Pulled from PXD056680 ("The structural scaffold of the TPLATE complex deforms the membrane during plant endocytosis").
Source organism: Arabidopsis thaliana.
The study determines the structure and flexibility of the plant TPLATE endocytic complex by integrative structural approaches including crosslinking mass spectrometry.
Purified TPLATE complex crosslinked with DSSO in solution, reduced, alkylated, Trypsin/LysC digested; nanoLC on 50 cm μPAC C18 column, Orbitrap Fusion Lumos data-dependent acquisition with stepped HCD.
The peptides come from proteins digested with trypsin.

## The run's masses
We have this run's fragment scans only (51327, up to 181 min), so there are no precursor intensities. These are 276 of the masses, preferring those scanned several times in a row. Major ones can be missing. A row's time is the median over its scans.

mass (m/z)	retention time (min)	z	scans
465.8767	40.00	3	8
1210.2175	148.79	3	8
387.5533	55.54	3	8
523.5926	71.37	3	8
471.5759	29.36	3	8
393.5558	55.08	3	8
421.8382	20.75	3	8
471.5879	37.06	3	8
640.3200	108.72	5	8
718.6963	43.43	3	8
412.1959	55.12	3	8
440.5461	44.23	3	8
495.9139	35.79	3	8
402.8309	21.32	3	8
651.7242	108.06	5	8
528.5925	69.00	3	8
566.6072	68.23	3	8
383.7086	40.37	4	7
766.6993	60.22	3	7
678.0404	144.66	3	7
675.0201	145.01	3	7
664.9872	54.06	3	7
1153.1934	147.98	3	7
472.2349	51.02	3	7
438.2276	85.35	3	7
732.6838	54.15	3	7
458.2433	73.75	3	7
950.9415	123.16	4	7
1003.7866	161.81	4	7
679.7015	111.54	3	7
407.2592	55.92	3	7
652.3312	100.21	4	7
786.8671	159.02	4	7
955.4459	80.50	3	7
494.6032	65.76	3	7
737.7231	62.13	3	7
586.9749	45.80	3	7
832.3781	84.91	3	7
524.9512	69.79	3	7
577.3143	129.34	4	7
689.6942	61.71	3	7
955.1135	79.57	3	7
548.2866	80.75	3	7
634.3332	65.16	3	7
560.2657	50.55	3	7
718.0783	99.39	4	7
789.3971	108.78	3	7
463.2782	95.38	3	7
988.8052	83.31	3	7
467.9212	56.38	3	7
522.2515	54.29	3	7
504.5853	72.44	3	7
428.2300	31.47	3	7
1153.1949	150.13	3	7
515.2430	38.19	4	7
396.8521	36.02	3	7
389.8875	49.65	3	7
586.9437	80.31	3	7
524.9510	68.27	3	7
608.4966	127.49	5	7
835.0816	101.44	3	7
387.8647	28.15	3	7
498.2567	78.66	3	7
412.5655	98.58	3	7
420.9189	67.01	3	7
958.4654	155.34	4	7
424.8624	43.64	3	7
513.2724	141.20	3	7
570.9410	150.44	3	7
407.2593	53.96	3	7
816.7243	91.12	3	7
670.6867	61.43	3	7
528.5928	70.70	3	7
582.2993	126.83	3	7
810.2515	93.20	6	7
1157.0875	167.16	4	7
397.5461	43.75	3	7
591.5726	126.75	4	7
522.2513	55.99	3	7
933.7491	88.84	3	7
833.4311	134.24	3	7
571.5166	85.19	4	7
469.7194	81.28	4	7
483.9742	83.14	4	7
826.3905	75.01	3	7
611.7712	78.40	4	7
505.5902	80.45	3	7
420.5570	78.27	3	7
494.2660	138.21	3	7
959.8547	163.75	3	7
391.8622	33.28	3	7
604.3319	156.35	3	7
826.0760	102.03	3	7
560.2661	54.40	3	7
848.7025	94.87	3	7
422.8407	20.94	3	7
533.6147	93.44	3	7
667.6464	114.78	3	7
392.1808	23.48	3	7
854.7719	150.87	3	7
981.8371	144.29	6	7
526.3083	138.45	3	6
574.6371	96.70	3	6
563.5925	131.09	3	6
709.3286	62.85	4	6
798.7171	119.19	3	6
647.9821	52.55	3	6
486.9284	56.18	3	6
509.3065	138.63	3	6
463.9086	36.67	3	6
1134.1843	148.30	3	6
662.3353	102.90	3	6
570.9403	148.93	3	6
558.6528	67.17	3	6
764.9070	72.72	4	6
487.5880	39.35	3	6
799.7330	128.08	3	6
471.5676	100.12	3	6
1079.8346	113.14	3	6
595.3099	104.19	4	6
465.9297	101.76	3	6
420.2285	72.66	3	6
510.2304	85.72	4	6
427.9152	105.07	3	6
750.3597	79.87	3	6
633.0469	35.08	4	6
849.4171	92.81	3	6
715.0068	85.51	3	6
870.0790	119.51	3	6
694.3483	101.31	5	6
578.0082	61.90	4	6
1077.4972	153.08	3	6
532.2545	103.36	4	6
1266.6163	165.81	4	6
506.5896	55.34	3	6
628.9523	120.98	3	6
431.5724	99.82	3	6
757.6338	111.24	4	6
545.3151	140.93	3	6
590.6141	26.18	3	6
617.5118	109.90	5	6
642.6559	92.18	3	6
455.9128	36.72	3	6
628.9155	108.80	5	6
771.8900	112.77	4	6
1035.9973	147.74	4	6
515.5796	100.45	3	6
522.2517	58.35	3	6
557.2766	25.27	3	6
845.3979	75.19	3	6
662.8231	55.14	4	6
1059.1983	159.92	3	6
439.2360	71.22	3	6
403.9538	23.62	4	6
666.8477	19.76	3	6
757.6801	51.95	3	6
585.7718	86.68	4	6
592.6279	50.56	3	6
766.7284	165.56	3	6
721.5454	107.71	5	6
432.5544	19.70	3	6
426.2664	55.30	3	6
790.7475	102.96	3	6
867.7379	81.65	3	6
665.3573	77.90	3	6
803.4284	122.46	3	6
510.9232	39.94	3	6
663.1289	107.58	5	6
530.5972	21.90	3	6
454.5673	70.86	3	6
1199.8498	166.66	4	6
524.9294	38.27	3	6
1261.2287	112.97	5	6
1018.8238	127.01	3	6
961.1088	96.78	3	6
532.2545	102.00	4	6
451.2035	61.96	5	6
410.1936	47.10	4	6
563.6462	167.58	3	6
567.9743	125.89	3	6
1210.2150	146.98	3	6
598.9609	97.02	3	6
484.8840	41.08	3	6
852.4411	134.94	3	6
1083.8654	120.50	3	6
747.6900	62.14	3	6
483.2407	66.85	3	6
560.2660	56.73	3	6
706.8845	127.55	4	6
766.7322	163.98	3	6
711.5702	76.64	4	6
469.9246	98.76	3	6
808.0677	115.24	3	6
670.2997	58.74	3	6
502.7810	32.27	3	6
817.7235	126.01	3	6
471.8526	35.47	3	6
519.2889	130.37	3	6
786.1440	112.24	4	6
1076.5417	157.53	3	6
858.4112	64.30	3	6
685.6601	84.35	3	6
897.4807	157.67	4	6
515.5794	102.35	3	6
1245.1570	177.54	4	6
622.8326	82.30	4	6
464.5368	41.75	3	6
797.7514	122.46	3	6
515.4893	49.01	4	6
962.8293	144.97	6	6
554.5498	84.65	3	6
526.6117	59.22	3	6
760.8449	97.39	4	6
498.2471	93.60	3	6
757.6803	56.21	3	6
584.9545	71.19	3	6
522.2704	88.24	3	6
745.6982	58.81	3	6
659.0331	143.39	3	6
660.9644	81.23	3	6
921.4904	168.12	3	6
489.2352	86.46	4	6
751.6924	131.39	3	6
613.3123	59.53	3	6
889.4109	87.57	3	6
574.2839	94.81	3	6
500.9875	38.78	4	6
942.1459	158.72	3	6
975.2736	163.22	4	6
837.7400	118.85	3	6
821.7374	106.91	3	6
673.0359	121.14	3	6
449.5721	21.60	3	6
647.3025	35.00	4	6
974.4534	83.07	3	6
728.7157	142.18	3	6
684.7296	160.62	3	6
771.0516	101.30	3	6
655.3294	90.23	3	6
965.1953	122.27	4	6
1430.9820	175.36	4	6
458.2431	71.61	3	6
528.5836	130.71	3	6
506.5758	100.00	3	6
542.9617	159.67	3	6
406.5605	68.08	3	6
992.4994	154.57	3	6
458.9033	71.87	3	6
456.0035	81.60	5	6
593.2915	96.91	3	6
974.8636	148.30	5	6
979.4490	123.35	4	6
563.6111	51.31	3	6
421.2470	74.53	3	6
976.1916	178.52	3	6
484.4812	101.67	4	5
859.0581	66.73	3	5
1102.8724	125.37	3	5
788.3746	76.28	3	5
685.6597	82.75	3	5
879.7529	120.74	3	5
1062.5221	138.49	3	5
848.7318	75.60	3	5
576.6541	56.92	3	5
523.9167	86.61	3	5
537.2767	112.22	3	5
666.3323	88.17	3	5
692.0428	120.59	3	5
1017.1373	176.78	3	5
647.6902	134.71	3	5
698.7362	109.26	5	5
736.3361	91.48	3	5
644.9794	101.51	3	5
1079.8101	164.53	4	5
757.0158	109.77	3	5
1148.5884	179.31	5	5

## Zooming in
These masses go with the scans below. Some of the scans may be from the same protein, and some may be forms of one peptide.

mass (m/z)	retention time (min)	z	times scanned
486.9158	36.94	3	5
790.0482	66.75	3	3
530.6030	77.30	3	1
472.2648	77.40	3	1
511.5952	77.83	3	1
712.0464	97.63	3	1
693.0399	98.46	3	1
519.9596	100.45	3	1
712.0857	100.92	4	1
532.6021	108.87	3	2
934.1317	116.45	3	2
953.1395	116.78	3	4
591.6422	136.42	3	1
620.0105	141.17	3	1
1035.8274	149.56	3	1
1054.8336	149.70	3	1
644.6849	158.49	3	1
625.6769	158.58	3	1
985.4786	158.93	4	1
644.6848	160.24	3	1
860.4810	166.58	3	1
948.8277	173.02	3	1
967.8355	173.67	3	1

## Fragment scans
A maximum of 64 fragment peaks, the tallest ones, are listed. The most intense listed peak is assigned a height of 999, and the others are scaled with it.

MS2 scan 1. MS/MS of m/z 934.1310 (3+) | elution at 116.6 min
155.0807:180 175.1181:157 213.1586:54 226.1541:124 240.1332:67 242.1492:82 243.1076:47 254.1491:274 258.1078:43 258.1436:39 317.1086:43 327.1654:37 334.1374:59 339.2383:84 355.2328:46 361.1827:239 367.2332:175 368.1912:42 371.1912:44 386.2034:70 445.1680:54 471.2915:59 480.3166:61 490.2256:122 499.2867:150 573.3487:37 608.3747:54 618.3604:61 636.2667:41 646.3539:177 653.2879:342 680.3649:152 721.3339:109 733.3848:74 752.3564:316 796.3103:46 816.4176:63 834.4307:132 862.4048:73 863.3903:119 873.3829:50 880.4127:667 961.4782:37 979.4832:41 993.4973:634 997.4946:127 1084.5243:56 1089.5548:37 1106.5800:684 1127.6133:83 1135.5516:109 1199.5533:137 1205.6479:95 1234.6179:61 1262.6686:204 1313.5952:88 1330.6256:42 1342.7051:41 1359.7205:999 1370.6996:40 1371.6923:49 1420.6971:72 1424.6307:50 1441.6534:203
Putative IDs: {"KEQIFSTYSDNQPGVLIQVYEGER": "99%"}
Annotated peaks: {"155.0807": "internal-PG", "175.1181": "y1", "213.1586": "internal-VL", "240.1332": "b2-H2O", "242.1492": "internal-QI", "243.1076": "internal-NQ", "254.1491": "internal-PGV", "258.1078": "internal-EQ", "258.1436": "b2", "317.1086": "internal-SDN", "355.2328": "internal-LIQ", "361.1827": "y3", "367.2332": "internal-PGVL", "368.1912": "b3-H2O", "371.1912": "internal-EQI", "386.2034": "b3", "445.1680": "internal-SDNQ", "471.2915": "a4", "480.3166": "internal-PGVLI", "490.2256": "y4", "499.2867": "b4", "608.3747": "internal-PGVLIQ", "618.3604": "a5", "646.3539": "b5", "653.2879": "y5", "680.3649": "y12^2", "721.3339": "b12^2", "733.3848": "b6", "752.3564": "y6", "816.4176": "b7-H2O", "834.4307": "b7", "862.4048": "y7-H2O", "863.3903": "y7-NH3", "880.4127": "y7", "979.4832": "b8-H2O", "993.4973": "y8", "997.4946": "b8", "1084.5243": "b9", "1089.5548": "y9-NH3", "1106.5800": "y9", "1199.5533": "b10", "1205.6479": "y10", "1262.6686": "y11", "1313.5952": "b11", "1342.7051": "y12-NH3", "1359.7205": "y12", "1424.6307": "b12-NH3", "1441.6534": "b12"}

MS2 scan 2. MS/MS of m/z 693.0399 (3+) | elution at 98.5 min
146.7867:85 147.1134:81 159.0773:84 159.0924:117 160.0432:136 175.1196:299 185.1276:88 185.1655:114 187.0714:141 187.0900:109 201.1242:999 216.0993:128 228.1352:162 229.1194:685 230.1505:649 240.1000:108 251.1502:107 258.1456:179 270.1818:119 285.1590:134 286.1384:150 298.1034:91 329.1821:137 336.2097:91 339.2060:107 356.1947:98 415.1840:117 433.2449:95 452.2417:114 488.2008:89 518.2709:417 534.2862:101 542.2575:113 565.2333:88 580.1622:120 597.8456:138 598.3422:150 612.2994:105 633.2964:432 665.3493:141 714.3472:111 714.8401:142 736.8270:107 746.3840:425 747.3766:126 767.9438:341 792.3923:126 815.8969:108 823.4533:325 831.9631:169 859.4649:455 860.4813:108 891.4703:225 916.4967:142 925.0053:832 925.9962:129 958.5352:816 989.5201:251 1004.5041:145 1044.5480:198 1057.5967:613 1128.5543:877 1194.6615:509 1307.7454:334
Putative IDs: {"VEGEQGAVIHVVLIDANTGR": "99%"}
Annotated peaks: {"159.0773": "internal-TG", "175.1196": "y1", "187.0714": "internal-EG", "201.1242": "a2", "216.0993": "internal-NT", "228.1352": "internal-GAV", "229.1194": "b2", "251.1502": "internal-IH", "258.1456": "a3", "286.1384": "b3", "356.1947": "internal-QGAV", "415.1840": "b4", "518.2709": "y5", "633.2964": "y6", "746.3840": "y7", "767.9438": "y15^2", "823.4533": "y16-NH3^2", "831.9631": "y16^2", "859.4649": "y8", "916.4967": "y18-NH3^2", "925.0053": "y18^2", "958.5352": "y9", "989.5201": "y19^2", "1057.5967": "y10", "1194.6615": "y11", "1307.7454": "y12"}

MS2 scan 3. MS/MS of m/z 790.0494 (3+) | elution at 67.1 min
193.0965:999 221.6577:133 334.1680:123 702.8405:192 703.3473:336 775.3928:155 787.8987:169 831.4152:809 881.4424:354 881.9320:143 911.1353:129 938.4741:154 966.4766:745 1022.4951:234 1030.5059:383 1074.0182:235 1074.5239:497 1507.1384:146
Putative IDs: not identified

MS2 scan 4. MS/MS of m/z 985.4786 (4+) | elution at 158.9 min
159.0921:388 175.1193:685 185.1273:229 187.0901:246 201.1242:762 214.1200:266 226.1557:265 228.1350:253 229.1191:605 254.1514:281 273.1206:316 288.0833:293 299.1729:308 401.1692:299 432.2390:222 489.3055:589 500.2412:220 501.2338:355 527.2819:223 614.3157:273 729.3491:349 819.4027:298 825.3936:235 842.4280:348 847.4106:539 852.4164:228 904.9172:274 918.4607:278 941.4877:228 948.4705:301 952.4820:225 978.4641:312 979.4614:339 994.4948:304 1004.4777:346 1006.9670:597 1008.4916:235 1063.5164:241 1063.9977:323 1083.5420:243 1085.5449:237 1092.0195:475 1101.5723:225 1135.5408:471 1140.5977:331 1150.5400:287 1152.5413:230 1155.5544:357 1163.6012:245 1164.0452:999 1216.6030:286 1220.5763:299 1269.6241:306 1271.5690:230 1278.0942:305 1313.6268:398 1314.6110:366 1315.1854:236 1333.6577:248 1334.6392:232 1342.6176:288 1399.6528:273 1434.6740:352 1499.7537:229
Putative IDs: {"VESNALDIVQALEDLGSGLGFDGAHDVEHC[+57.0215]LADSGVVK as its M+2 isotope": "98%"}
Annotated peaks: {"185.1273": "internal-AL", "201.1242": "a2", "228.1350": "internal-VQ", "229.1191": "b2", "273.1206": "internal-SNA", "299.1729": "internal-NAL", "489.3055": "y5", "501.2338": "b5", "614.3157": "b6", "729.3491": "b7", "825.3936": "b8-NH3", "842.4280": "b8", "847.4106": "y16^2", "904.9172": "y17^2", "941.4877": "b9", "948.4705": "y9", "978.4641": "y18^2", "1006.9670": "y19^2", "1063.5164": "y20^2", "1085.5449": "y10", "1092.0195": "y21^2", "1135.5408": "y22^2", "1140.5977": "b11", "1164.0452": "y23^2", "1220.5763": "y24^2", "1278.0942": "y25^2", "1342.6176": "y26^2", "1434.6740": "y28^2"}

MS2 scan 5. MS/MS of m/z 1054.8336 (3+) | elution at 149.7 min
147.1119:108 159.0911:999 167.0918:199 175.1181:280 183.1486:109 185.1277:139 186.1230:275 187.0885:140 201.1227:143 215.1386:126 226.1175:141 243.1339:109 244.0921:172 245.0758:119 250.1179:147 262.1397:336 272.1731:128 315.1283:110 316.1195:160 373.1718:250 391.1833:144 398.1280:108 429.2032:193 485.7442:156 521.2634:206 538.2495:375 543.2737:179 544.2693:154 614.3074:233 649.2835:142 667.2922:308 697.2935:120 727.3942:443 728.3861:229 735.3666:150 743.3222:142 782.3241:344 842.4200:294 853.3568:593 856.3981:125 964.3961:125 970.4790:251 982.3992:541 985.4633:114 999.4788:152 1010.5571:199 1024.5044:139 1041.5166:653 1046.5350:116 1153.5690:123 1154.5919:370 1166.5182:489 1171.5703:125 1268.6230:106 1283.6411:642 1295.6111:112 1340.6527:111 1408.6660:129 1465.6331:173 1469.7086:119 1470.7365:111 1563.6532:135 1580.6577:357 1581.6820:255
Putative IDs: {"[+57.0215]-KIEDAIDQAIEWLDGNQLAEADEFEDK": "85%"}
Annotated peaks: {"147.1119": "y1", "159.0911": "immonium W", "185.1277": "internal-AI", "186.1230": "b1", "187.0885": "y3-H2O^2", "215.1386": "internal-IE-CO", "243.1339": "internal-IE", "244.0921": "internal-DQ", "245.0758": "internal-ED", "262.1397": "y2", "315.1283": "internal-DQA", "373.1718": "y3-H2O", "391.1833": "y3", "485.7442": "b8^2", "521.2634": "b9^2", "538.2495": "y4", "543.2737": "b4", "614.3074": "b5", "649.2835": "y5-H2O", "667.2922": "y5", "727.3942": "b6", "735.3666": "b12^2", "782.3241": "y6", "842.4200": "b7", "853.3568": "y7", "964.3961": "y8-H2O", "970.4790": "b8", "982.3992": "y8", "1024.5044": "b9-NH3", "1041.5166": "b9", "1154.5919": "b10", "1166.5182": "y10", "1283.6411": "b11", "1465.6331": "y13", "1469.7086": "b12", "1563.6532": "y14-NH3", "1580.6577": "y14"}

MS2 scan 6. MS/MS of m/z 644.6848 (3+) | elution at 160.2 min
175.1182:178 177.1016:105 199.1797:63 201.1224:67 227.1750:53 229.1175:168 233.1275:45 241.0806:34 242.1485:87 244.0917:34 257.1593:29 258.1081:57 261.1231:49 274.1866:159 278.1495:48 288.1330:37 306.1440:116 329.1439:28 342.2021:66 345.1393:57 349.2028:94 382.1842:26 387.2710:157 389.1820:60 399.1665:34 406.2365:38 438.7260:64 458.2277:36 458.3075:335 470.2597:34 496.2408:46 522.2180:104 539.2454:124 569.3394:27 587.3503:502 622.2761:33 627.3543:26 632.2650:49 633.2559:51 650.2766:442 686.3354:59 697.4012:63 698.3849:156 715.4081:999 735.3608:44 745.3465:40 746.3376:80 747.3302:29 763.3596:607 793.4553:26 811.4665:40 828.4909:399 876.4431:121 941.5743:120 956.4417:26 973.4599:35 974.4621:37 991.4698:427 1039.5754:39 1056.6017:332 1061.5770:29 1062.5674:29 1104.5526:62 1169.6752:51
Putative IDs: {"[+57.0215]-FTTDQLLDLLQEAIVR": "55%"}
Annotated peaks: {"175.1182": "y1", "177.1016": "a1", "199.1797": "internal-LL-CO", "201.1224": "internal-LD-CO", "227.1750": "internal-LL", "229.1175": "internal-LD", "242.1485": "internal-QL", "244.0917": "internal-DQ", "257.1593": "y2-NH3", "258.1081": "internal-QE", "274.1866": "y2", "278.1495": "a2", "288.1330": "b2-H2O", "306.1440": "b2", "329.1439": "internal-QEA", "342.2021": "internal-LLD", "345.1393": "internal-TDQ", "349.2028": "y6-H2O^2", "387.2710": "y3", "389.1820": "b3-H2O", "406.2365": "y7-NH3^2", "458.3075": "y4", "470.2597": "internal-DQLL", "522.2180": "b4", "569.3394": "y5-H2O", "587.3503": "y5", "632.2650": "b5-H2O", "633.2559": "b5-NH3", "650.2766": "b5", "697.4012": "y6-H2O", "698.3849": "y6-NH3", "715.4081": "y6", "735.3608": "a6", "745.3465": "b6-H2O", "746.3376": "b6-NH3", "763.3596": "b6", "811.4665": "y7-NH3", "828.4909": "y7", "876.4431": "b7", "941.5743": "y8", "973.4599": "b8-H2O", "974.4621": "b8-H2O+i", "991.4698": "b8", "1039.5754": "y9-NH3", "1056.6017": "y9", "1104.5526": "b9", "1169.6752": "y10"}

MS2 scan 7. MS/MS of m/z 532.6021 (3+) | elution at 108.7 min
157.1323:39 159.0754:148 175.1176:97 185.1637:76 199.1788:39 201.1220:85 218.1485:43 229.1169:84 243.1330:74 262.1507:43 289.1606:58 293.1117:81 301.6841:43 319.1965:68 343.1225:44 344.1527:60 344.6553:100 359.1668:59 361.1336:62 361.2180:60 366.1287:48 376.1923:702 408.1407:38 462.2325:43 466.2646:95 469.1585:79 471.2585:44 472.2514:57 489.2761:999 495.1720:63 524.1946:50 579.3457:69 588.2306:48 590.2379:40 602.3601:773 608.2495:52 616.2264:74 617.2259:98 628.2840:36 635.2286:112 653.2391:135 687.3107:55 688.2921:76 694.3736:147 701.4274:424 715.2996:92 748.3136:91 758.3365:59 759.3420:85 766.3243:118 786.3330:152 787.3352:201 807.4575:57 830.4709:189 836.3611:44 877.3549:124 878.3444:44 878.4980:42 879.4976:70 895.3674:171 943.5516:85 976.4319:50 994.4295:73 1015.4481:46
Putative IDs: {"SASDYELEVLLSNR": "99%"}
Annotated peaks: {"159.0754": "b2", "175.1176": "y1", "201.1220": "internal-LS", "229.1169": "internal-EV", "243.1330": "internal-EL", "289.1606": "y2", "293.1117": "internal-YE", "301.6841": "y5^2", "343.1225": "b4-H2O", "359.1668": "y3-NH3", "361.1336": "b4", "366.1287": "internal-SDY", "376.1923": "y3", "408.1407": "internal-DYE", "472.2514": "y4-NH3", "489.2761": "y4", "495.1720": "internal-SDYE", "524.1946": "b5", "602.3601": "y5", "635.2286": "b6-H2O", "653.2391": "b6", "701.4274": "y6", "748.3136": "b7-H2O", "766.3243": "b7", "830.4709": "y7", "877.3549": "b8-H2O", "895.3674": "b8", "943.5516": "y8", "976.4319": "b9-H2O", "994.4295": "b9"}

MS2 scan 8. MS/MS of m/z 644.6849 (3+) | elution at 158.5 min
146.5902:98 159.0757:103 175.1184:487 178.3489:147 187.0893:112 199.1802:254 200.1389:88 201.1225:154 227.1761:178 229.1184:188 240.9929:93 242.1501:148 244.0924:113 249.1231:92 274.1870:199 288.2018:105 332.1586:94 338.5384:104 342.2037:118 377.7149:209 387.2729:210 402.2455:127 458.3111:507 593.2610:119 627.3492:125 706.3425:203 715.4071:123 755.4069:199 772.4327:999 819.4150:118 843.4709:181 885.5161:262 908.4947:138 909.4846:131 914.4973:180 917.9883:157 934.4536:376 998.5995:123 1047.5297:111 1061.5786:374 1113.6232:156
Putative IDs: {"FTTDQLLDLLQE[+57.0215]AIVR": "75%"}
Annotated peaks: {"175.1184": "y1", "199.1802": "internal-LL-CO", "201.1225": "internal-LD-CO", "227.1761": "internal-LL", "229.1184": "internal-LD", "242.1501": "internal-QL", "244.0924": "internal-DQ", "249.1231": "b2", "274.1870": "y2", "332.1586": "b3-H2O", "342.2037": "internal-LLD", "377.7149": "y6-H2O^2", "387.2729": "y3", "458.3111": "y4", "593.2610": "b5", "627.3492": "y5-NH3", "706.3425": "b6", "755.4069": "y6-NH3", "772.4327": "y6", "819.4150": "b7", "885.5161": "y7", "934.4536": "b8", "998.5995": "y8", "1047.5297": "b9", "1113.6232": "y9"}

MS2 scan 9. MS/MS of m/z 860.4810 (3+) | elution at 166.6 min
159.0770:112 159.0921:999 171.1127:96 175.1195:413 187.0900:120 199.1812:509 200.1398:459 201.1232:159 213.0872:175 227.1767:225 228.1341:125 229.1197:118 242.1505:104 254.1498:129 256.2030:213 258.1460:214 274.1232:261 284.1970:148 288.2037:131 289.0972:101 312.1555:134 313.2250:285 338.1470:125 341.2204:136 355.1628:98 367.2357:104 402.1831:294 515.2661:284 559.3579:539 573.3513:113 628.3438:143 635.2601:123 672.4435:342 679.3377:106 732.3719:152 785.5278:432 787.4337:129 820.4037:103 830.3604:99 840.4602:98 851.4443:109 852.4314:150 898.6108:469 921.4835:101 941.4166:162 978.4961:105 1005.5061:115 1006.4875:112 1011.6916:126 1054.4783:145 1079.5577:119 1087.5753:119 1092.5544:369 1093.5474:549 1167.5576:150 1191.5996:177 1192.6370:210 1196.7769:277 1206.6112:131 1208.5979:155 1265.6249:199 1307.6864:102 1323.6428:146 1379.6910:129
Putative IDs: {"LC[+57.0215]QILPDVEEWGQILLIGTLLR": "99%"}
Annotated peaks: {"159.0921": "immonium W", "175.1195": "y1", "274.1232": "b2", "284.1970": "internal-LIG", "288.2037": "y2", "312.1555": "internal-PDV", "402.1831": "b3", "515.2661": "b4", "559.3579": "y5", "672.4435": "y6", "785.5278": "y7", "898.6108": "y8", "921.4835": "b8-H2O", "1011.6916": "y9", "1196.7769": "y11"}

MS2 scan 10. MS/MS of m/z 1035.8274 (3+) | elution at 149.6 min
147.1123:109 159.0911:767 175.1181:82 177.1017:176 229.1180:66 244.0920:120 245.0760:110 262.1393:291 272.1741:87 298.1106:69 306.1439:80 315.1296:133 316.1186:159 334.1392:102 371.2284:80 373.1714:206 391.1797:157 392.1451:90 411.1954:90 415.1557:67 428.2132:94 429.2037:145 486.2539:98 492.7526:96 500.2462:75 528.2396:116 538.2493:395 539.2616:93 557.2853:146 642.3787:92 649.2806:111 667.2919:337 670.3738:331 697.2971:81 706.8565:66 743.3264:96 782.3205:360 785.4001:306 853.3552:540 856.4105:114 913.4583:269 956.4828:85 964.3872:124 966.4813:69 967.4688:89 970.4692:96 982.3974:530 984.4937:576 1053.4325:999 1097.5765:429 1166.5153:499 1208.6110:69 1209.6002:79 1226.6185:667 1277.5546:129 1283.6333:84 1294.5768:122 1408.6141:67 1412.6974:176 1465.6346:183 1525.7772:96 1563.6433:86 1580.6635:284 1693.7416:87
Relative to scan 5, this peptide measures about 57.02 Da lighter. Shared peaks include scan 5's y4, y5, y6, y7, y8, y10, y13 and y14. Moved by the same mass: that scan's b4 to 486.2539, b5 to 557.2853, b6 to 670.3738, b7 to 785.4001, b8 to 913.4583.
Putative IDs: {"KIEDAIDQAIEWLDGNQLAEADEFEDK": "99%"}
Annotated peaks: {"147.1123": "y1", "159.0911": "immonium W", "229.1180": "internal-ID", "244.0920": "internal-DQ", "245.0760": "internal-ED", "262.1393": "y2", "315.1296": "internal-DQA", "371.2284": "b3", "373.1714": "y3-H2O", "391.1797": "y3", "392.1451": "internal-DEF", "415.1557": "internal-DGNQ", "428.2132": "internal-AIDQ", "486.2539": "b4", "492.7526": "b9^2", "500.2462": "internal-AIEW", "538.2493": "y4", "557.2853": "b5", "642.3787": "a6", "649.2806": "y5-H2O", "667.2919": "y5", "670.3738": "b6", "706.8565": "b12^2", "782.3205": "y6", "785.4001": "b7", "853.3552": "y7", "913.4583": "b8", "964.3872": "y8-H2O", "966.4813": "b9-H2O", "967.4688": "b9-NH3", "970.4692": "b17^2", "982.3974": "y8", "984.4937": "b9", "1053.4325": "y9", "1097.5765": "b10", "1166.5153": "y10", "1208.6110": "b11-H2O", "1209.6002": "b11-NH3", "1226.6185": "b11", "1277.5546": "y11-NH3", "1294.5768": "y11", "1408.6141": "y12", "1412.6974": "b12", "1465.6346": "y13", "1525.7772": "b13", "1563.6433": "y14-NH3", "1580.6635": "y14", "1693.7416": "y15"}

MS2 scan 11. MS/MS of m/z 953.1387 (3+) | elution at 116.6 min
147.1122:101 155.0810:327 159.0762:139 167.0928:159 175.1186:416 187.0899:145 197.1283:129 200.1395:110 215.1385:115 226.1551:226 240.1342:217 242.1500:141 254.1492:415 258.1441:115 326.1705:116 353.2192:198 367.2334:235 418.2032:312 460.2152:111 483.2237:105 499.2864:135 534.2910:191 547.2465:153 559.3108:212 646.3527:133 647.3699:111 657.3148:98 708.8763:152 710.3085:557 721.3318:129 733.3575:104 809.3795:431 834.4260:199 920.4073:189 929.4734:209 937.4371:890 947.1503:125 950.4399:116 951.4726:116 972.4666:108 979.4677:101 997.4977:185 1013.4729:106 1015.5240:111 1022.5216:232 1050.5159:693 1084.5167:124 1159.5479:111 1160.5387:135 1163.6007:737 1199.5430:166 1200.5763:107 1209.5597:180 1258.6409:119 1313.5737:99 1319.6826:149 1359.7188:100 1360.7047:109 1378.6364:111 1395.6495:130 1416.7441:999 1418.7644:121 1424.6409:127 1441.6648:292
Compared with scan 1, this peptide measures about 57.02 Da heavier. Recurring here: that scan's b4, b5, b7, b8, b10, b12, b12^2 and y1. Moved by the same mass: that scan's y3 to 418.2032, y4 to 547.2465, y5 to 710.3085, y6 to 809.3795, y7 to 937.4371.
Putative IDs: {"KEQIFSTYSDNQPGVLIQVYEGE[+57.0215]R": "70%"}
Annotated peaks: {"155.0810": "internal-PG", "175.1186": "y1", "240.1342": "b2-H2O", "242.1500": "internal-QI", "254.1492": "internal-PGV", "258.1441": "b2", "367.2334": "internal-PGVL", "418.2032": "y3", "460.2152": "y7-H2O^2", "499.2864": "b4", "547.2465": "y4", "646.3527": "b5", "708.8763": "y12^2", "710.3085": "y5", "721.3318": "b12^2", "809.3795": "y6", "834.4260": "b7", "920.4073": "y7-NH3", "937.4371": "y7", "997.4977": "b8", "1050.5159": "y8", "1163.6007": "y9", "1199.5430": "b10", "1319.6826": "y11", "1416.7441": "y12", "1424.6409": "b12-NH3", "1441.6648": "b12"}

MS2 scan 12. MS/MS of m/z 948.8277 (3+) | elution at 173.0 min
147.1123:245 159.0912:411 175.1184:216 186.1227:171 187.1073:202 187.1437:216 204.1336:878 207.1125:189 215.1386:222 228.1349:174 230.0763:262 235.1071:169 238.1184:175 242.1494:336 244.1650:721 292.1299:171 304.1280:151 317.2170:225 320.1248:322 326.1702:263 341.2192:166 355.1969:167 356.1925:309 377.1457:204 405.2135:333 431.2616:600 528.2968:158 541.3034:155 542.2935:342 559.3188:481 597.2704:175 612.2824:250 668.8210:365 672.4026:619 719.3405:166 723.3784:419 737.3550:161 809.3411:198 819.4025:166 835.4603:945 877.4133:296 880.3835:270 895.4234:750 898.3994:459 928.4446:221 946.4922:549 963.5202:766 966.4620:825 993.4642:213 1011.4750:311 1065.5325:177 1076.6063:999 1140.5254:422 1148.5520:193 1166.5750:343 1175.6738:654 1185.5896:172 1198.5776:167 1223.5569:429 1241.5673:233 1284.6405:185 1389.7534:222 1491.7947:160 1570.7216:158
Putative IDs: {"FSSFQETALETLTDVVIQYIQNIGK": "99%"}
Annotated peaks: {"147.1123": "y1", "186.1227": "y2-H2O", "187.1073": "y2-NH3", "187.1437": "internal-TL-CO", "204.1336": "y2", "207.1125": "a2", "215.1386": "internal-TL", "228.1349": "internal-NI", "235.1071": "b2", "242.1494": "internal-IQ", "292.1299": "internal-QY", "304.1280": "b3-H2O", "317.2170": "y3", "341.2192": "internal-VIQ", "356.1925": "internal-IQN", "405.2135": "internal-IQY", "431.2616": "y4", "542.2935": "y5-NH3", "559.3188": "y5", "597.2704": "b5", "672.4026": "y6", "809.3411": "b7-H2O", "835.4603": "y7", "880.3835": "b8-H2O", "898.3994": "b8", "946.4922": "y8-NH3", "963.5202": "y8", "993.4642": "b9-H2O", "1011.4750": "b9", "1076.6063": "y9", "1140.5254": "b10", "1175.6738": "y10", "1223.5569": "b11-H2O", "1241.5673": "b11", "1570.7216": "b14"}

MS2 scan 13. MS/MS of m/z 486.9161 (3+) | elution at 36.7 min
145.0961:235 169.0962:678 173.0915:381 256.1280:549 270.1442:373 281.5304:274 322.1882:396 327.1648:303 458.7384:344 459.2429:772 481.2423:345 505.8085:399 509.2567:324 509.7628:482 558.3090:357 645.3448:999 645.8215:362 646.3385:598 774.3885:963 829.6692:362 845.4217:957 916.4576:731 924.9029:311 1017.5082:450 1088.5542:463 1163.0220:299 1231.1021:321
Putative IDs: {"PATTATAAESVHFR": "99%"}
Annotated peaks: {"145.0961": "internal-AT-CO", "169.0962": "b2", "173.0915": "internal-AT", "270.1442": "b3", "322.1882": "y2", "458.7384": "y8^2", "459.2429": "y3", "481.2423": "prec-NH3^3", "509.2567": "y9^2", "558.3090": "y4", "645.3448": "y5", "645.8215": "y12^2", "774.3885": "y6", "845.4217": "y7", "916.4576": "y8", "1017.5082": "y9", "1088.5542": "y10"}

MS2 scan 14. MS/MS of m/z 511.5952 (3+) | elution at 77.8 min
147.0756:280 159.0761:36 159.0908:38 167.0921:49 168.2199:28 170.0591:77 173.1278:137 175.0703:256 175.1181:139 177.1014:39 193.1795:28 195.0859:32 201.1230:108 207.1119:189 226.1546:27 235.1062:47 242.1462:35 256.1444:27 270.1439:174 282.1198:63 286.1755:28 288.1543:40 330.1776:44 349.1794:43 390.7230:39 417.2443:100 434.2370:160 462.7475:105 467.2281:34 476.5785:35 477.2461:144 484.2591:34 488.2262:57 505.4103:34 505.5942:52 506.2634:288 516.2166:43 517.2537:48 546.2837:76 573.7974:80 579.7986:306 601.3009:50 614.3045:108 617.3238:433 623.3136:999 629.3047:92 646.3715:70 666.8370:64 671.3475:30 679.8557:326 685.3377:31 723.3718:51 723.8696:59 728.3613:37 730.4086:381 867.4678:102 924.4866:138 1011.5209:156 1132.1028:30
Putative IDs: {"SSLSFSGHLAELER": "99%"}
Annotated peaks: {"147.0756": "a2", "167.0921": "internal-GH-CO", "173.1278": "internal-SL-CO", "175.0703": "b2", "175.1181": "y1", "195.0859": "internal-GH", "201.1230": "internal-SL", "207.1119": "internal-SF-CO", "235.1062": "internal-SF", "270.1439": "b3-H2O", "282.1198": "internal-SGH", "288.1543": "b3", "417.2443": "y3", "434.2370": "y7^2", "462.7475": "y8^2", "505.5942": "prec-H2O^3", "506.2634": "y9^2", "546.2837": "y4", "579.7986": "y10^2", "614.3045": "y11-H2O^2", "617.3238": "y5", "623.3136": "y11^2", "671.3475": "y12-NH3^2", "679.8557": "y12^2", "723.3718": "y13^2", "723.8696": "y13^2+i", "730.4086": "y6", "867.4678": "y7", "924.4866": "y8", "1011.5209": "y9"}

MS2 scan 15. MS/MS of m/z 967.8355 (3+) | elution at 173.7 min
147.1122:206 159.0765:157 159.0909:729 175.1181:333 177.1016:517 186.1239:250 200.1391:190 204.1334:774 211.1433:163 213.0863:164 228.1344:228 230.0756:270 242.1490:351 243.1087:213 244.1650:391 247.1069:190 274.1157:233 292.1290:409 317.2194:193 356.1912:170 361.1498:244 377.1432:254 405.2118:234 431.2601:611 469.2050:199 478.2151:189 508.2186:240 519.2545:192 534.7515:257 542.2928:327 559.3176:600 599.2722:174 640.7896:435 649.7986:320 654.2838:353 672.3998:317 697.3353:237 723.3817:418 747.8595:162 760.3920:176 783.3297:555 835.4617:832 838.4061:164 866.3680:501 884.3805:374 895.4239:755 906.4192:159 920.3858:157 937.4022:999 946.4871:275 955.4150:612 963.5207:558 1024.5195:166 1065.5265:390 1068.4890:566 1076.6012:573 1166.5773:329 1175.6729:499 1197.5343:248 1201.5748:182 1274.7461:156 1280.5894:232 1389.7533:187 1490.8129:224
Compared with scan 12, this peptide measures about 57.02 Da heavier. The peaks in common include scan 12's y3, y4, y5, y6, y7, y8, y9 and y10. Moved by the same mass: that scan's b2 to 292.1290, b5 to 654.2838, b8 to 955.4150, b9 to 1068.4890, b10 to 1197.5343.
Putative IDs: {"[+57.0215]-FSSFQETALETLTDVVIQYIQNIGK": "55%"}
Annotated peaks: {"147.1122": "y1", "177.1016": "a1", "186.1239": "y2-H2O", "200.1391": "internal-NI-CO", "204.1334": "y2", "228.1344": "internal-NI", "242.1490": "internal-IQ", "243.1087": "internal-QN", "274.1157": "b2-H2O", "292.1290": "b2", "317.2194": "y3", "356.1912": "internal-IQN", "361.1498": "b3-H2O", "405.2118": "internal-IQY", "431.2601": "y4", "508.2186": "b4-H2O", "519.2545": "internal-YIQN", "542.2928": "y5-NH3", "559.3176": "y5", "654.2838": "b5", "672.3998": "y6", "783.3297": "b6", "835.4617": "y7", "866.3680": "b7-H2O", "884.3805": "b7", "937.4022": "b8-H2O", "946.4871": "y8-NH3", "955.4150": "b8", "963.5207": "y8", "1068.4890": "b9", "1076.6012": "y9", "1175.6729": "y10", "1197.5343": "b10", "1274.7461": "y11", "1280.5894": "b11-H2O", "1389.7533": "y12", "1490.8129": "y13"}

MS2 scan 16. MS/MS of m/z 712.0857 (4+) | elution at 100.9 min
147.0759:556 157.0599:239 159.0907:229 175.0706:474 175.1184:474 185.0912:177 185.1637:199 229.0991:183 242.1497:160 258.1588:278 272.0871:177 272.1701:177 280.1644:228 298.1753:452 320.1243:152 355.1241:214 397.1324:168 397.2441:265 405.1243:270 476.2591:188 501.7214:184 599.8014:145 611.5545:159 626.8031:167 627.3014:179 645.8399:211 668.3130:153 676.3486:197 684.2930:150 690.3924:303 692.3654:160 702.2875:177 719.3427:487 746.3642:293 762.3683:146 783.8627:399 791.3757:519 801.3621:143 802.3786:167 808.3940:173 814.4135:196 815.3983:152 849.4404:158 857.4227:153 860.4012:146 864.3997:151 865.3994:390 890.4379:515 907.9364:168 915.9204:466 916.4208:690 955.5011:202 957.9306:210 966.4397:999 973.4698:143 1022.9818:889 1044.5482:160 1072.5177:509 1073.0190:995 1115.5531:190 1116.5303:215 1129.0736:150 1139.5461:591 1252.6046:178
Putative IDs: {"SSDDPSIVITTYEGQHC[+57.0215]HQTIGFPR": "99%"}
Annotated peaks: {"147.0759": "a2", "157.0599": "b2-H2O", "175.0706": "b2", "175.1184": "y1", "185.0912": "internal-PS", "272.0871": "b3-H2O", "272.1701": "y2", "280.1644": "internal-PSI-H2O", "298.1753": "internal-PSI", "397.2441": "internal-PSIV", "405.1243": "b4", "476.2591": "y4", "626.8031": "y10^2", "627.3014": "y10^2+i", "690.3924": "y6", "702.2875": "b7", "719.3427": "y12^2", "783.8627": "y13^2", "801.3621": "b8", "814.4135": "y21^3", "865.3994": "y14^2", "915.9204": "y15^2", "916.4208": "y15^2+i", "955.5011": "y8", "957.9306": "y16-NH3^2", "966.4397": "y16^2", "1022.9818": "y17^2", "1072.5177": "y18^2", "1073.0190": "y18^2+i", "1115.5531": "y9", "1116.5303": "b11", "1129.0736": "y19^2", "1252.6046": "y10"}

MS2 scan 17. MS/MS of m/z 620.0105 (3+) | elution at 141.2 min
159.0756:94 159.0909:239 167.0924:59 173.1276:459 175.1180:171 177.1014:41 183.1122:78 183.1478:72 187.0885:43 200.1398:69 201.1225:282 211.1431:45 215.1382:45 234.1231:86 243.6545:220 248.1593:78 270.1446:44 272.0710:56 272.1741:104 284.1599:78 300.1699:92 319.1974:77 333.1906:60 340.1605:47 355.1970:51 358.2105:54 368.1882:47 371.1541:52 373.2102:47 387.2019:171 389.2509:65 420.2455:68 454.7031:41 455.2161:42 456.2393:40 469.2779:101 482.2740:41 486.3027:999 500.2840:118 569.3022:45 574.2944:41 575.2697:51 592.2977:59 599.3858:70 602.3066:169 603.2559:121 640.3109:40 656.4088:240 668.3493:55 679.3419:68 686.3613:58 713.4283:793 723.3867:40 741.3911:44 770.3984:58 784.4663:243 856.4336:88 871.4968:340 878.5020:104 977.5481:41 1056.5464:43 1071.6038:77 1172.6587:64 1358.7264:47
Putative IDs: {"TVWLWTSLSAGGIPLTR": "99%"}
Annotated peaks: {"159.0756": "internal-SA", "159.0909": "immonium W", "173.1276": "a2", "175.1180": "y1", "183.1122": "b2-H2O", "183.1478": "internal-IP-CO", "201.1225": "b2", "211.1431": "internal-IP", "215.1382": "internal-LT", "243.6545": "y4^2", "272.1741": "internal-WL-CO", "300.1699": "internal-WL", "387.2019": "b3", "389.2509": "y3", "469.2779": "y4-NH3", "482.2740": "b4-H2O", "486.3027": "y4", "500.2840": "b4", "599.3858": "y5", "656.4088": "y6", "668.3493": "b5-H2O", "686.3613": "b5", "713.4283": "y7", "784.4663": "y8", "856.4336": "b7-H2O", "871.4968": "y9", "1056.5464": "b9-H2O", "1071.6038": "y11", "1172.6587": "y12", "1358.7264": "y13"}

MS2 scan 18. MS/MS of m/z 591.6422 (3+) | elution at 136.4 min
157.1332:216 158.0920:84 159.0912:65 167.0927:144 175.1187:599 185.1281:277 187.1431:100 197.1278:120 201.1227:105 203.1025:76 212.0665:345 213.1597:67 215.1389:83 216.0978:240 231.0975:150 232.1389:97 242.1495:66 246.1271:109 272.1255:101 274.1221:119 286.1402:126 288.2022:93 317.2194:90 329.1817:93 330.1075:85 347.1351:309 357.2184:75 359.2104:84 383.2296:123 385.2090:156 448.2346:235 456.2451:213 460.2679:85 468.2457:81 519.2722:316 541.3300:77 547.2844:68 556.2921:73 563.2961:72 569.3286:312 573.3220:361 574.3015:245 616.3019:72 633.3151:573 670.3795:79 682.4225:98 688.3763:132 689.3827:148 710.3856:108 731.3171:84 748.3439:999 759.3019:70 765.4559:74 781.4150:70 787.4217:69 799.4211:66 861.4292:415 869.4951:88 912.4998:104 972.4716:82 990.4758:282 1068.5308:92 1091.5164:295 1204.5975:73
Putative IDs: {"LAIGDVITEIDNAC[+57.0215]IR": "90%"}
Annotated peaks: {"157.1332": "a2", "158.0920": "y1-NH3", "175.1187": "y1", "185.1281": "b2", "187.1431": "internal-IT-CO", "197.1278": "internal-IT-H2O", "203.1025": "internal-TE-CO", "213.1597": "internal-VI", "215.1389": "internal-IT", "231.0975": "internal-TE", "242.1495": "internal-AIG", "246.1271": "internal-C[+57.0215]I-CO", "272.1255": "internal-GDV", "274.1221": "internal-C[+57.0215]I", "286.1402": "internal-IGD", "288.2022": "y2", "385.2090": "internal-IGDV", "448.2346": "y3", "519.2722": "y4", "569.3286": "b6", "633.3151": "y5", "682.4225": "b7", "731.3171": "y6-NH3", "748.3439": "y6", "765.4559": "b8-H2O", "861.4292": "y7", "912.4998": "b9", "972.4716": "y8-H2O", "990.4758": "y8", "1091.5164": "y9", "1204.5975": "y10"}

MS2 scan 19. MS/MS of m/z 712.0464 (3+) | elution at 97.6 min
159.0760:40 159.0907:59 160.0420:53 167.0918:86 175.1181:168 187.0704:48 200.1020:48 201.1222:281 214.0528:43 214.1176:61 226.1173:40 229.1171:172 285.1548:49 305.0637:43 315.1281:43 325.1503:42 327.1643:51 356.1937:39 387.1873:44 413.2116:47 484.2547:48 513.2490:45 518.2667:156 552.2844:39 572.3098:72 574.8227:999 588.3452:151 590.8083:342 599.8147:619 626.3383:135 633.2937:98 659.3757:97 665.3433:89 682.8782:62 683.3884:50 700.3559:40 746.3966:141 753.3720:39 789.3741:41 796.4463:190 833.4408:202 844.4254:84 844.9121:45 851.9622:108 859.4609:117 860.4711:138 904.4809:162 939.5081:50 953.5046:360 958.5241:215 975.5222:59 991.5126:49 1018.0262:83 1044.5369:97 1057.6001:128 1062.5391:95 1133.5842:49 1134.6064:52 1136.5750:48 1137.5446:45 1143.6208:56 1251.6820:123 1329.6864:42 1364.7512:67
Relative to scan 2, this peptide measures about 57.02 Da heavier. Recurring here: scan 2's b2, y1, y5, y6, y8, y9 and y10. Moved by the same mass, divided by the ion's charge: that scan's y11 to 1251.6820, y12 to 1364.7512, y15^2 to 796.4463, y16^2 to 860.4711, y18^2 to 953.5046.
Putative IDs: {"VEGEQGAVIH[+57.0215]VVLIDANTGR": "90%"}
Annotated peaks: {"175.1181": "y1", "201.1222": "a2", "229.1171": "b2", "315.1281": "internal-GEQ", "356.1937": "internal-QGAV", "518.2667": "y5", "626.3383": "y11^2", "633.2937": "y6", "682.8782": "y12^2", "796.4463": "y15^2", "851.9622": "y16-NH3^2", "859.4609": "y8", "860.4711": "y16^2", "953.5046": "y18^2", "958.5241": "y9", "1018.0262": "y19^2", "1057.6001": "y10", "1251.6820": "y11", "1364.7512": "y12"}

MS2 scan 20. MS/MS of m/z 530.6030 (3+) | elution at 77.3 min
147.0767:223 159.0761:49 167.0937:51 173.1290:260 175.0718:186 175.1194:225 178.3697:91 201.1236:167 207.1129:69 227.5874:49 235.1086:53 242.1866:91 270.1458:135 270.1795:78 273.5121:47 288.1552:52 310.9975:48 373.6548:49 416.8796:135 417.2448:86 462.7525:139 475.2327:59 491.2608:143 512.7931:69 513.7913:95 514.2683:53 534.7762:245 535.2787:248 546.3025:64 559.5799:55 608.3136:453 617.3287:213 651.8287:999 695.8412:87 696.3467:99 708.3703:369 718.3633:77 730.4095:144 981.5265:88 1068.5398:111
Relative to scan 14, the neutral mass is about 57.02 Da heavier. Recurring here: scan 14's b2, b3, y1, y3, y5 and y6. Moved by the same mass, divided by the ion's charge: scan 14's y7^2 to 462.7525, y8 to 981.5265, y8^2 to 491.2608, y9 to 1068.5398, y9^2 to 534.7762.
Putative IDs: {"SSLSFSGH[+57.0215]LAELER": "90%"}
Annotated peaks: {"147.0767": "a2", "173.1290": "internal-SL-CO", "175.0718": "b2", "175.1194": "y1", "201.1236": "internal-SL", "207.1129": "internal-SF-CO", "235.1086": "internal-SF", "270.1458": "b3-H2O", "288.1552": "b3", "417.2448": "y3", "462.7525": "y7^2", "491.2608": "y8^2", "534.7762": "y9^2", "535.2787": "y9^2+i", "608.3136": "y10^2", "617.3287": "y5", "651.8287": "y11^2", "708.3703": "y12^2", "730.4095": "y6", "981.5265": "y8", "1068.5398": "y9"}

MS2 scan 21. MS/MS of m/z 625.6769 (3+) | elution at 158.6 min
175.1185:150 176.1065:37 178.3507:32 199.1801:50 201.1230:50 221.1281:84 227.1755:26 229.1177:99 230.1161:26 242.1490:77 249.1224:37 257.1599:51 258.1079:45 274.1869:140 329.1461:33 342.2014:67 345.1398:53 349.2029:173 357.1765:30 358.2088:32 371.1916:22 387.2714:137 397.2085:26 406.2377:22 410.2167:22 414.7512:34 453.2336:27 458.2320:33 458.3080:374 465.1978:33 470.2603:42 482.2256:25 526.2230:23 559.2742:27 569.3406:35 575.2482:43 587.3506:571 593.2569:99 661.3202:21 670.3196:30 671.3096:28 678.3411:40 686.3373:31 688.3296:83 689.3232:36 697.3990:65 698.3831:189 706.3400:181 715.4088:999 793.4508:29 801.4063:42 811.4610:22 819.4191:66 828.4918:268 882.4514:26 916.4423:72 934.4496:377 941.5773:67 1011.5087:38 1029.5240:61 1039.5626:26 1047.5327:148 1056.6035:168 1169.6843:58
Putative IDs: {"FTTDQLLDLLQEAIVR": "99%"}
Annotated peaks: {"175.1185": "y1", "199.1801": "internal-LL-CO", "201.1230": "internal-LD-CO", "221.1281": "a2", "227.1755": "internal-LL", "229.1177": "internal-LD", "242.1490": "internal-QL", "249.1224": "b2", "257.1599": "y2-NH3", "258.1079": "internal-QE", "274.1869": "y2", "329.1461": "internal-QEA", "342.2014": "internal-LLD", "345.1398": "internal-TDQ", "349.2029": "y6-H2O^2", "357.1765": "internal-DQL", "358.2088": "y6^2", "371.1916": "internal-LQE", "387.2714": "y3", "406.2377": "y7-NH3^2", "414.7512": "y7^2", "458.3080": "y4", "465.1978": "b4", "470.2603": "internal-DQLL", "569.3406": "y5-H2O", "575.2482": "b5-H2O", "587.3506": "y5", "593.2569": "b5", "678.3411": "a6", "688.3296": "b6-H2O", "697.3990": "y6-H2O", "698.3831": "y6-NH3", "706.3400": "b6", "715.4088": "y6", "801.4063": "b7-H2O", "811.4610": "y7-NH3", "819.4191": "b7", "828.4918": "y7", "916.4423": "b8-H2O", "934.4496": "b8", "941.5773": "y8", "1029.5240": "b9-H2O", "1047.5327": "b9", "1056.6035": "y9", "1169.6843": "y10"}

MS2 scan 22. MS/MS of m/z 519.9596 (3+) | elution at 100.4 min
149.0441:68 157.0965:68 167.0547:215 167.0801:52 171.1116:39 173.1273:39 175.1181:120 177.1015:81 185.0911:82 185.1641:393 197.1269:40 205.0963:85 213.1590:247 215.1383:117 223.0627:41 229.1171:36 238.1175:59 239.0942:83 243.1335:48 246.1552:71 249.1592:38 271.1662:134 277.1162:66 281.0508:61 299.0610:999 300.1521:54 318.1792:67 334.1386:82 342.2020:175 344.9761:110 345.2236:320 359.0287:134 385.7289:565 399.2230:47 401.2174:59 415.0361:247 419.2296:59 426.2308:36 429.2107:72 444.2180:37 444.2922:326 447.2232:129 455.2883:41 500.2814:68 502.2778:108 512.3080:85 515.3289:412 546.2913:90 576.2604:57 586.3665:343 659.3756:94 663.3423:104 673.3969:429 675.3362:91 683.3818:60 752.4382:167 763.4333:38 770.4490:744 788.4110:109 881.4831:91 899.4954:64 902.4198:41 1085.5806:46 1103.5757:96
Putative IDs: {"IVEIGFEPSAAVVAR": "99%"}
Annotated peaks: {"157.0965": "internal-PS-CO", "167.0801": "internal-PS-H2O", "171.1116": "internal-IG", "175.1181": "y1", "177.1015": "internal-GF-CO", "185.0911": "internal-PS", "185.1641": "a2", "205.0963": "internal-GF", "213.1590": "b2", "215.1383": "internal-EI-CO", "229.1171": "internal-VE", "243.1335": "internal-EI", "246.1552": "y2", "277.1162": "internal-FE", "300.1521": "internal-EIG", "318.1792": "internal-IGF", "334.1386": "internal-GFE", "342.2020": "b3", "345.2236": "y3", "385.7289": "y8^2", "399.2230": "internal-VEIG", "426.2308": "internal-PSAAV", "444.2922": "y4", "447.2232": "internal-EIGF", "455.2883": "b4", "512.3080": "b5", "515.3289": "y5", "586.3665": "y6", "659.3756": "b6", "673.3969": "y7", "752.4382": "y8-H2O", "770.4490": "y8", "788.4110": "b7", "881.4831": "y9-H2O", "899.4954": "y9", "1085.5806": "y11-H2O", "1103.5757": "y11"}

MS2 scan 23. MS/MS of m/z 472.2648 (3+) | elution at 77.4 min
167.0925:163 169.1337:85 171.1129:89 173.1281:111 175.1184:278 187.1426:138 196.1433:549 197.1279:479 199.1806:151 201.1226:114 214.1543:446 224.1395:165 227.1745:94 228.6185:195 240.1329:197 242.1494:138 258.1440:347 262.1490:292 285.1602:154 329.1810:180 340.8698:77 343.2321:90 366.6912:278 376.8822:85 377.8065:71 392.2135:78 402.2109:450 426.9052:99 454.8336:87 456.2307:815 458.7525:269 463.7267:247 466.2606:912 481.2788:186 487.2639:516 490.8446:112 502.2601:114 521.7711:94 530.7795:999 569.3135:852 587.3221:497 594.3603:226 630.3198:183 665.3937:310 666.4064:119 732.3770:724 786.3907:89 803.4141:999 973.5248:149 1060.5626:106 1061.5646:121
Putative IDs: {"QILSGLAYLH[+57.0215]SR": "90%"}
Annotated peaks: {"171.1129": "internal-GL", "173.1281": "internal-LS-CO", "175.1184": "y1", "199.1806": "internal-IL-CO", "201.1226": "internal-LS", "214.1543": "a2", "224.1395": "b2-H2O", "227.1745": "internal-IL", "228.6185": "y3^2", "240.1329": "internal-LSG-H2O", "242.1494": "b2", "258.1440": "internal-LSG", "262.1490": "y2", "285.1602": "y4^2", "329.1810": "internal-SGLA", "366.6912": "y5^2", "402.2109": "y6^2", "456.2307": "y3", "458.7525": "y7^2", "466.2606": "prec-H2O^3", "481.2788": "b5-H2O", "487.2639": "y8^2", "521.7711": "y9-H2O^2", "530.7795": "y9^2", "569.3135": "y4", "587.3221": "y10^2", "594.3603": "b6-H2O", "665.3937": "b7-H2O", "732.3770": "y5", "786.3907": "y6-NH3", "803.4141": "y6", "973.5248": "y8"}

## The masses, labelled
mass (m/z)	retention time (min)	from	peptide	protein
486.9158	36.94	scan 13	PATTATAAESVHFR	hypothetical protein (A0A178WDD2)
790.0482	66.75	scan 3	unassigned	-
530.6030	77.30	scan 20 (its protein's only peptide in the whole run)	SSLSFSGH[+57.0215]LAELER	PBRP1 (rests on one peptide)
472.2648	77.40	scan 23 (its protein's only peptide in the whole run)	QILSGLAYLH[+57.0215]SR	MKK4 (rests on one peptide)
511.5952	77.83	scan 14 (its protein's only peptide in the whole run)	SSLSFSGHLAELER	PBRP1 (rests on one peptide)
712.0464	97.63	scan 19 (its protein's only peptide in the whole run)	VEGEQGAVIH[+57.0215]VVLIDANTGR	CBP60B (rests on one peptide)
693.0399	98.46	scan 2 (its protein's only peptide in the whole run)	VEGEQGAVIHVVLIDANTGR	CBP60B (rests on one peptide)
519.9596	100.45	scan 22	IVEIGFEPSAAVVAR	hypothetical protein (A0A178WDD2)
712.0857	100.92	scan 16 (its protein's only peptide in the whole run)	SSDDPSIVITTYEGQHC[+57.0215]HQTIGFPR	WRKY57 (rests on one peptide)
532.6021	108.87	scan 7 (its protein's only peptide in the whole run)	SASDYELEVLLSNR	hypothetical protein (A0A178UGH0) (rests on one peptide)
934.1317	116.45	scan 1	KEQIFSTYSDNQPGVLIQVYEGER	HSP70-4
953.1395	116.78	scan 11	KEQIFSTYSDNQPGVLIQVYEGE[+57.0215]R (uncertain)	HSP70-4, if the peptide is right
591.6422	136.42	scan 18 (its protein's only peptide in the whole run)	LAIGDVITEIDNAC[+57.0215]IR	hypothetical protein (A0A7G2EYQ5) (rests on one peptide)
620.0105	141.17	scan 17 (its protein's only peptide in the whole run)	TVWLWTSLSAGGIPLTR	Endonuclease or glycosyl hydrolase (A0A654FJZ8) (rests on one peptide)
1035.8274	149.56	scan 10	KIEDAIDQAIEWLDGNQLAEADEFEDK	HSP70-4
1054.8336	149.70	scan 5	[+57.0215]-KIEDAIDQAIEWLDGNQLAEADEFEDK	HSP70-4
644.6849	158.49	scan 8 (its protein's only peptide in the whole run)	FTTDQLLDLLQE[+57.0215]AIVR (uncertain)	UBA2C, if the peptide is right (rests on one peptide)
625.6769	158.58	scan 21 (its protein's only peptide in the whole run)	FTTDQLLDLLQEAIVR	UBA2C (rests on one peptide)
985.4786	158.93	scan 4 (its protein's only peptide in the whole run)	VESNALDIVQALEDLGSGLGFDGAHDVEHC[+57.0215]LADSGVVK as its M+2 isotope	Bromodomain associated domain-containing protein (A0A178UC64) (rests on one peptide)
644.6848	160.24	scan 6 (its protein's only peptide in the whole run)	[+57.0215]-FTTDQLLDLLQEAIVR (uncertain)	UBA2C, if the peptide is right (rests on one peptide)
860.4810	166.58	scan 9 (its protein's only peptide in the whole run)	LC[+57.0215]QILPDVEEWGQILLIGTLLR	AP3BA (rests on one peptide)
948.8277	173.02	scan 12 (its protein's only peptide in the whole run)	FSSFQETALETLTDVVIQYIQNIGK	Bromodomain associated domain-containing protein (A0A178UC64) (rests on one peptide)
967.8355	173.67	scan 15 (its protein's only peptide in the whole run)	[+57.0215]-FSSFQETALETLTDVVIQYIQNIGK (uncertain)	Bromodomain associated domain-containing protein (A0A178UC64), if the peptide is right (rests on one peptide)

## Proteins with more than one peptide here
- Scans 1, 5 and 10: 2 peptides of Heat shock 70 kDa protein 4 (HSP70-4, Q9LHA8). These scans cover residues 430-453 and 575-601 of its 650 residues. Scan 11 may belong here too.
- Scans 4 and 12: 2 peptides of Bromodomain associated domain-containing protein (At5g15570, A0A178UC64). These scans cover residues 60-84 and 96-133 of its 381 residues. Scan 15 may belong here too.
- Scans 13 and 22: 2 peptides of hypothetical protein (At1g51580, A0A178WDD2). These scans cover residues 9-22 and 349-363 of its 621 residues.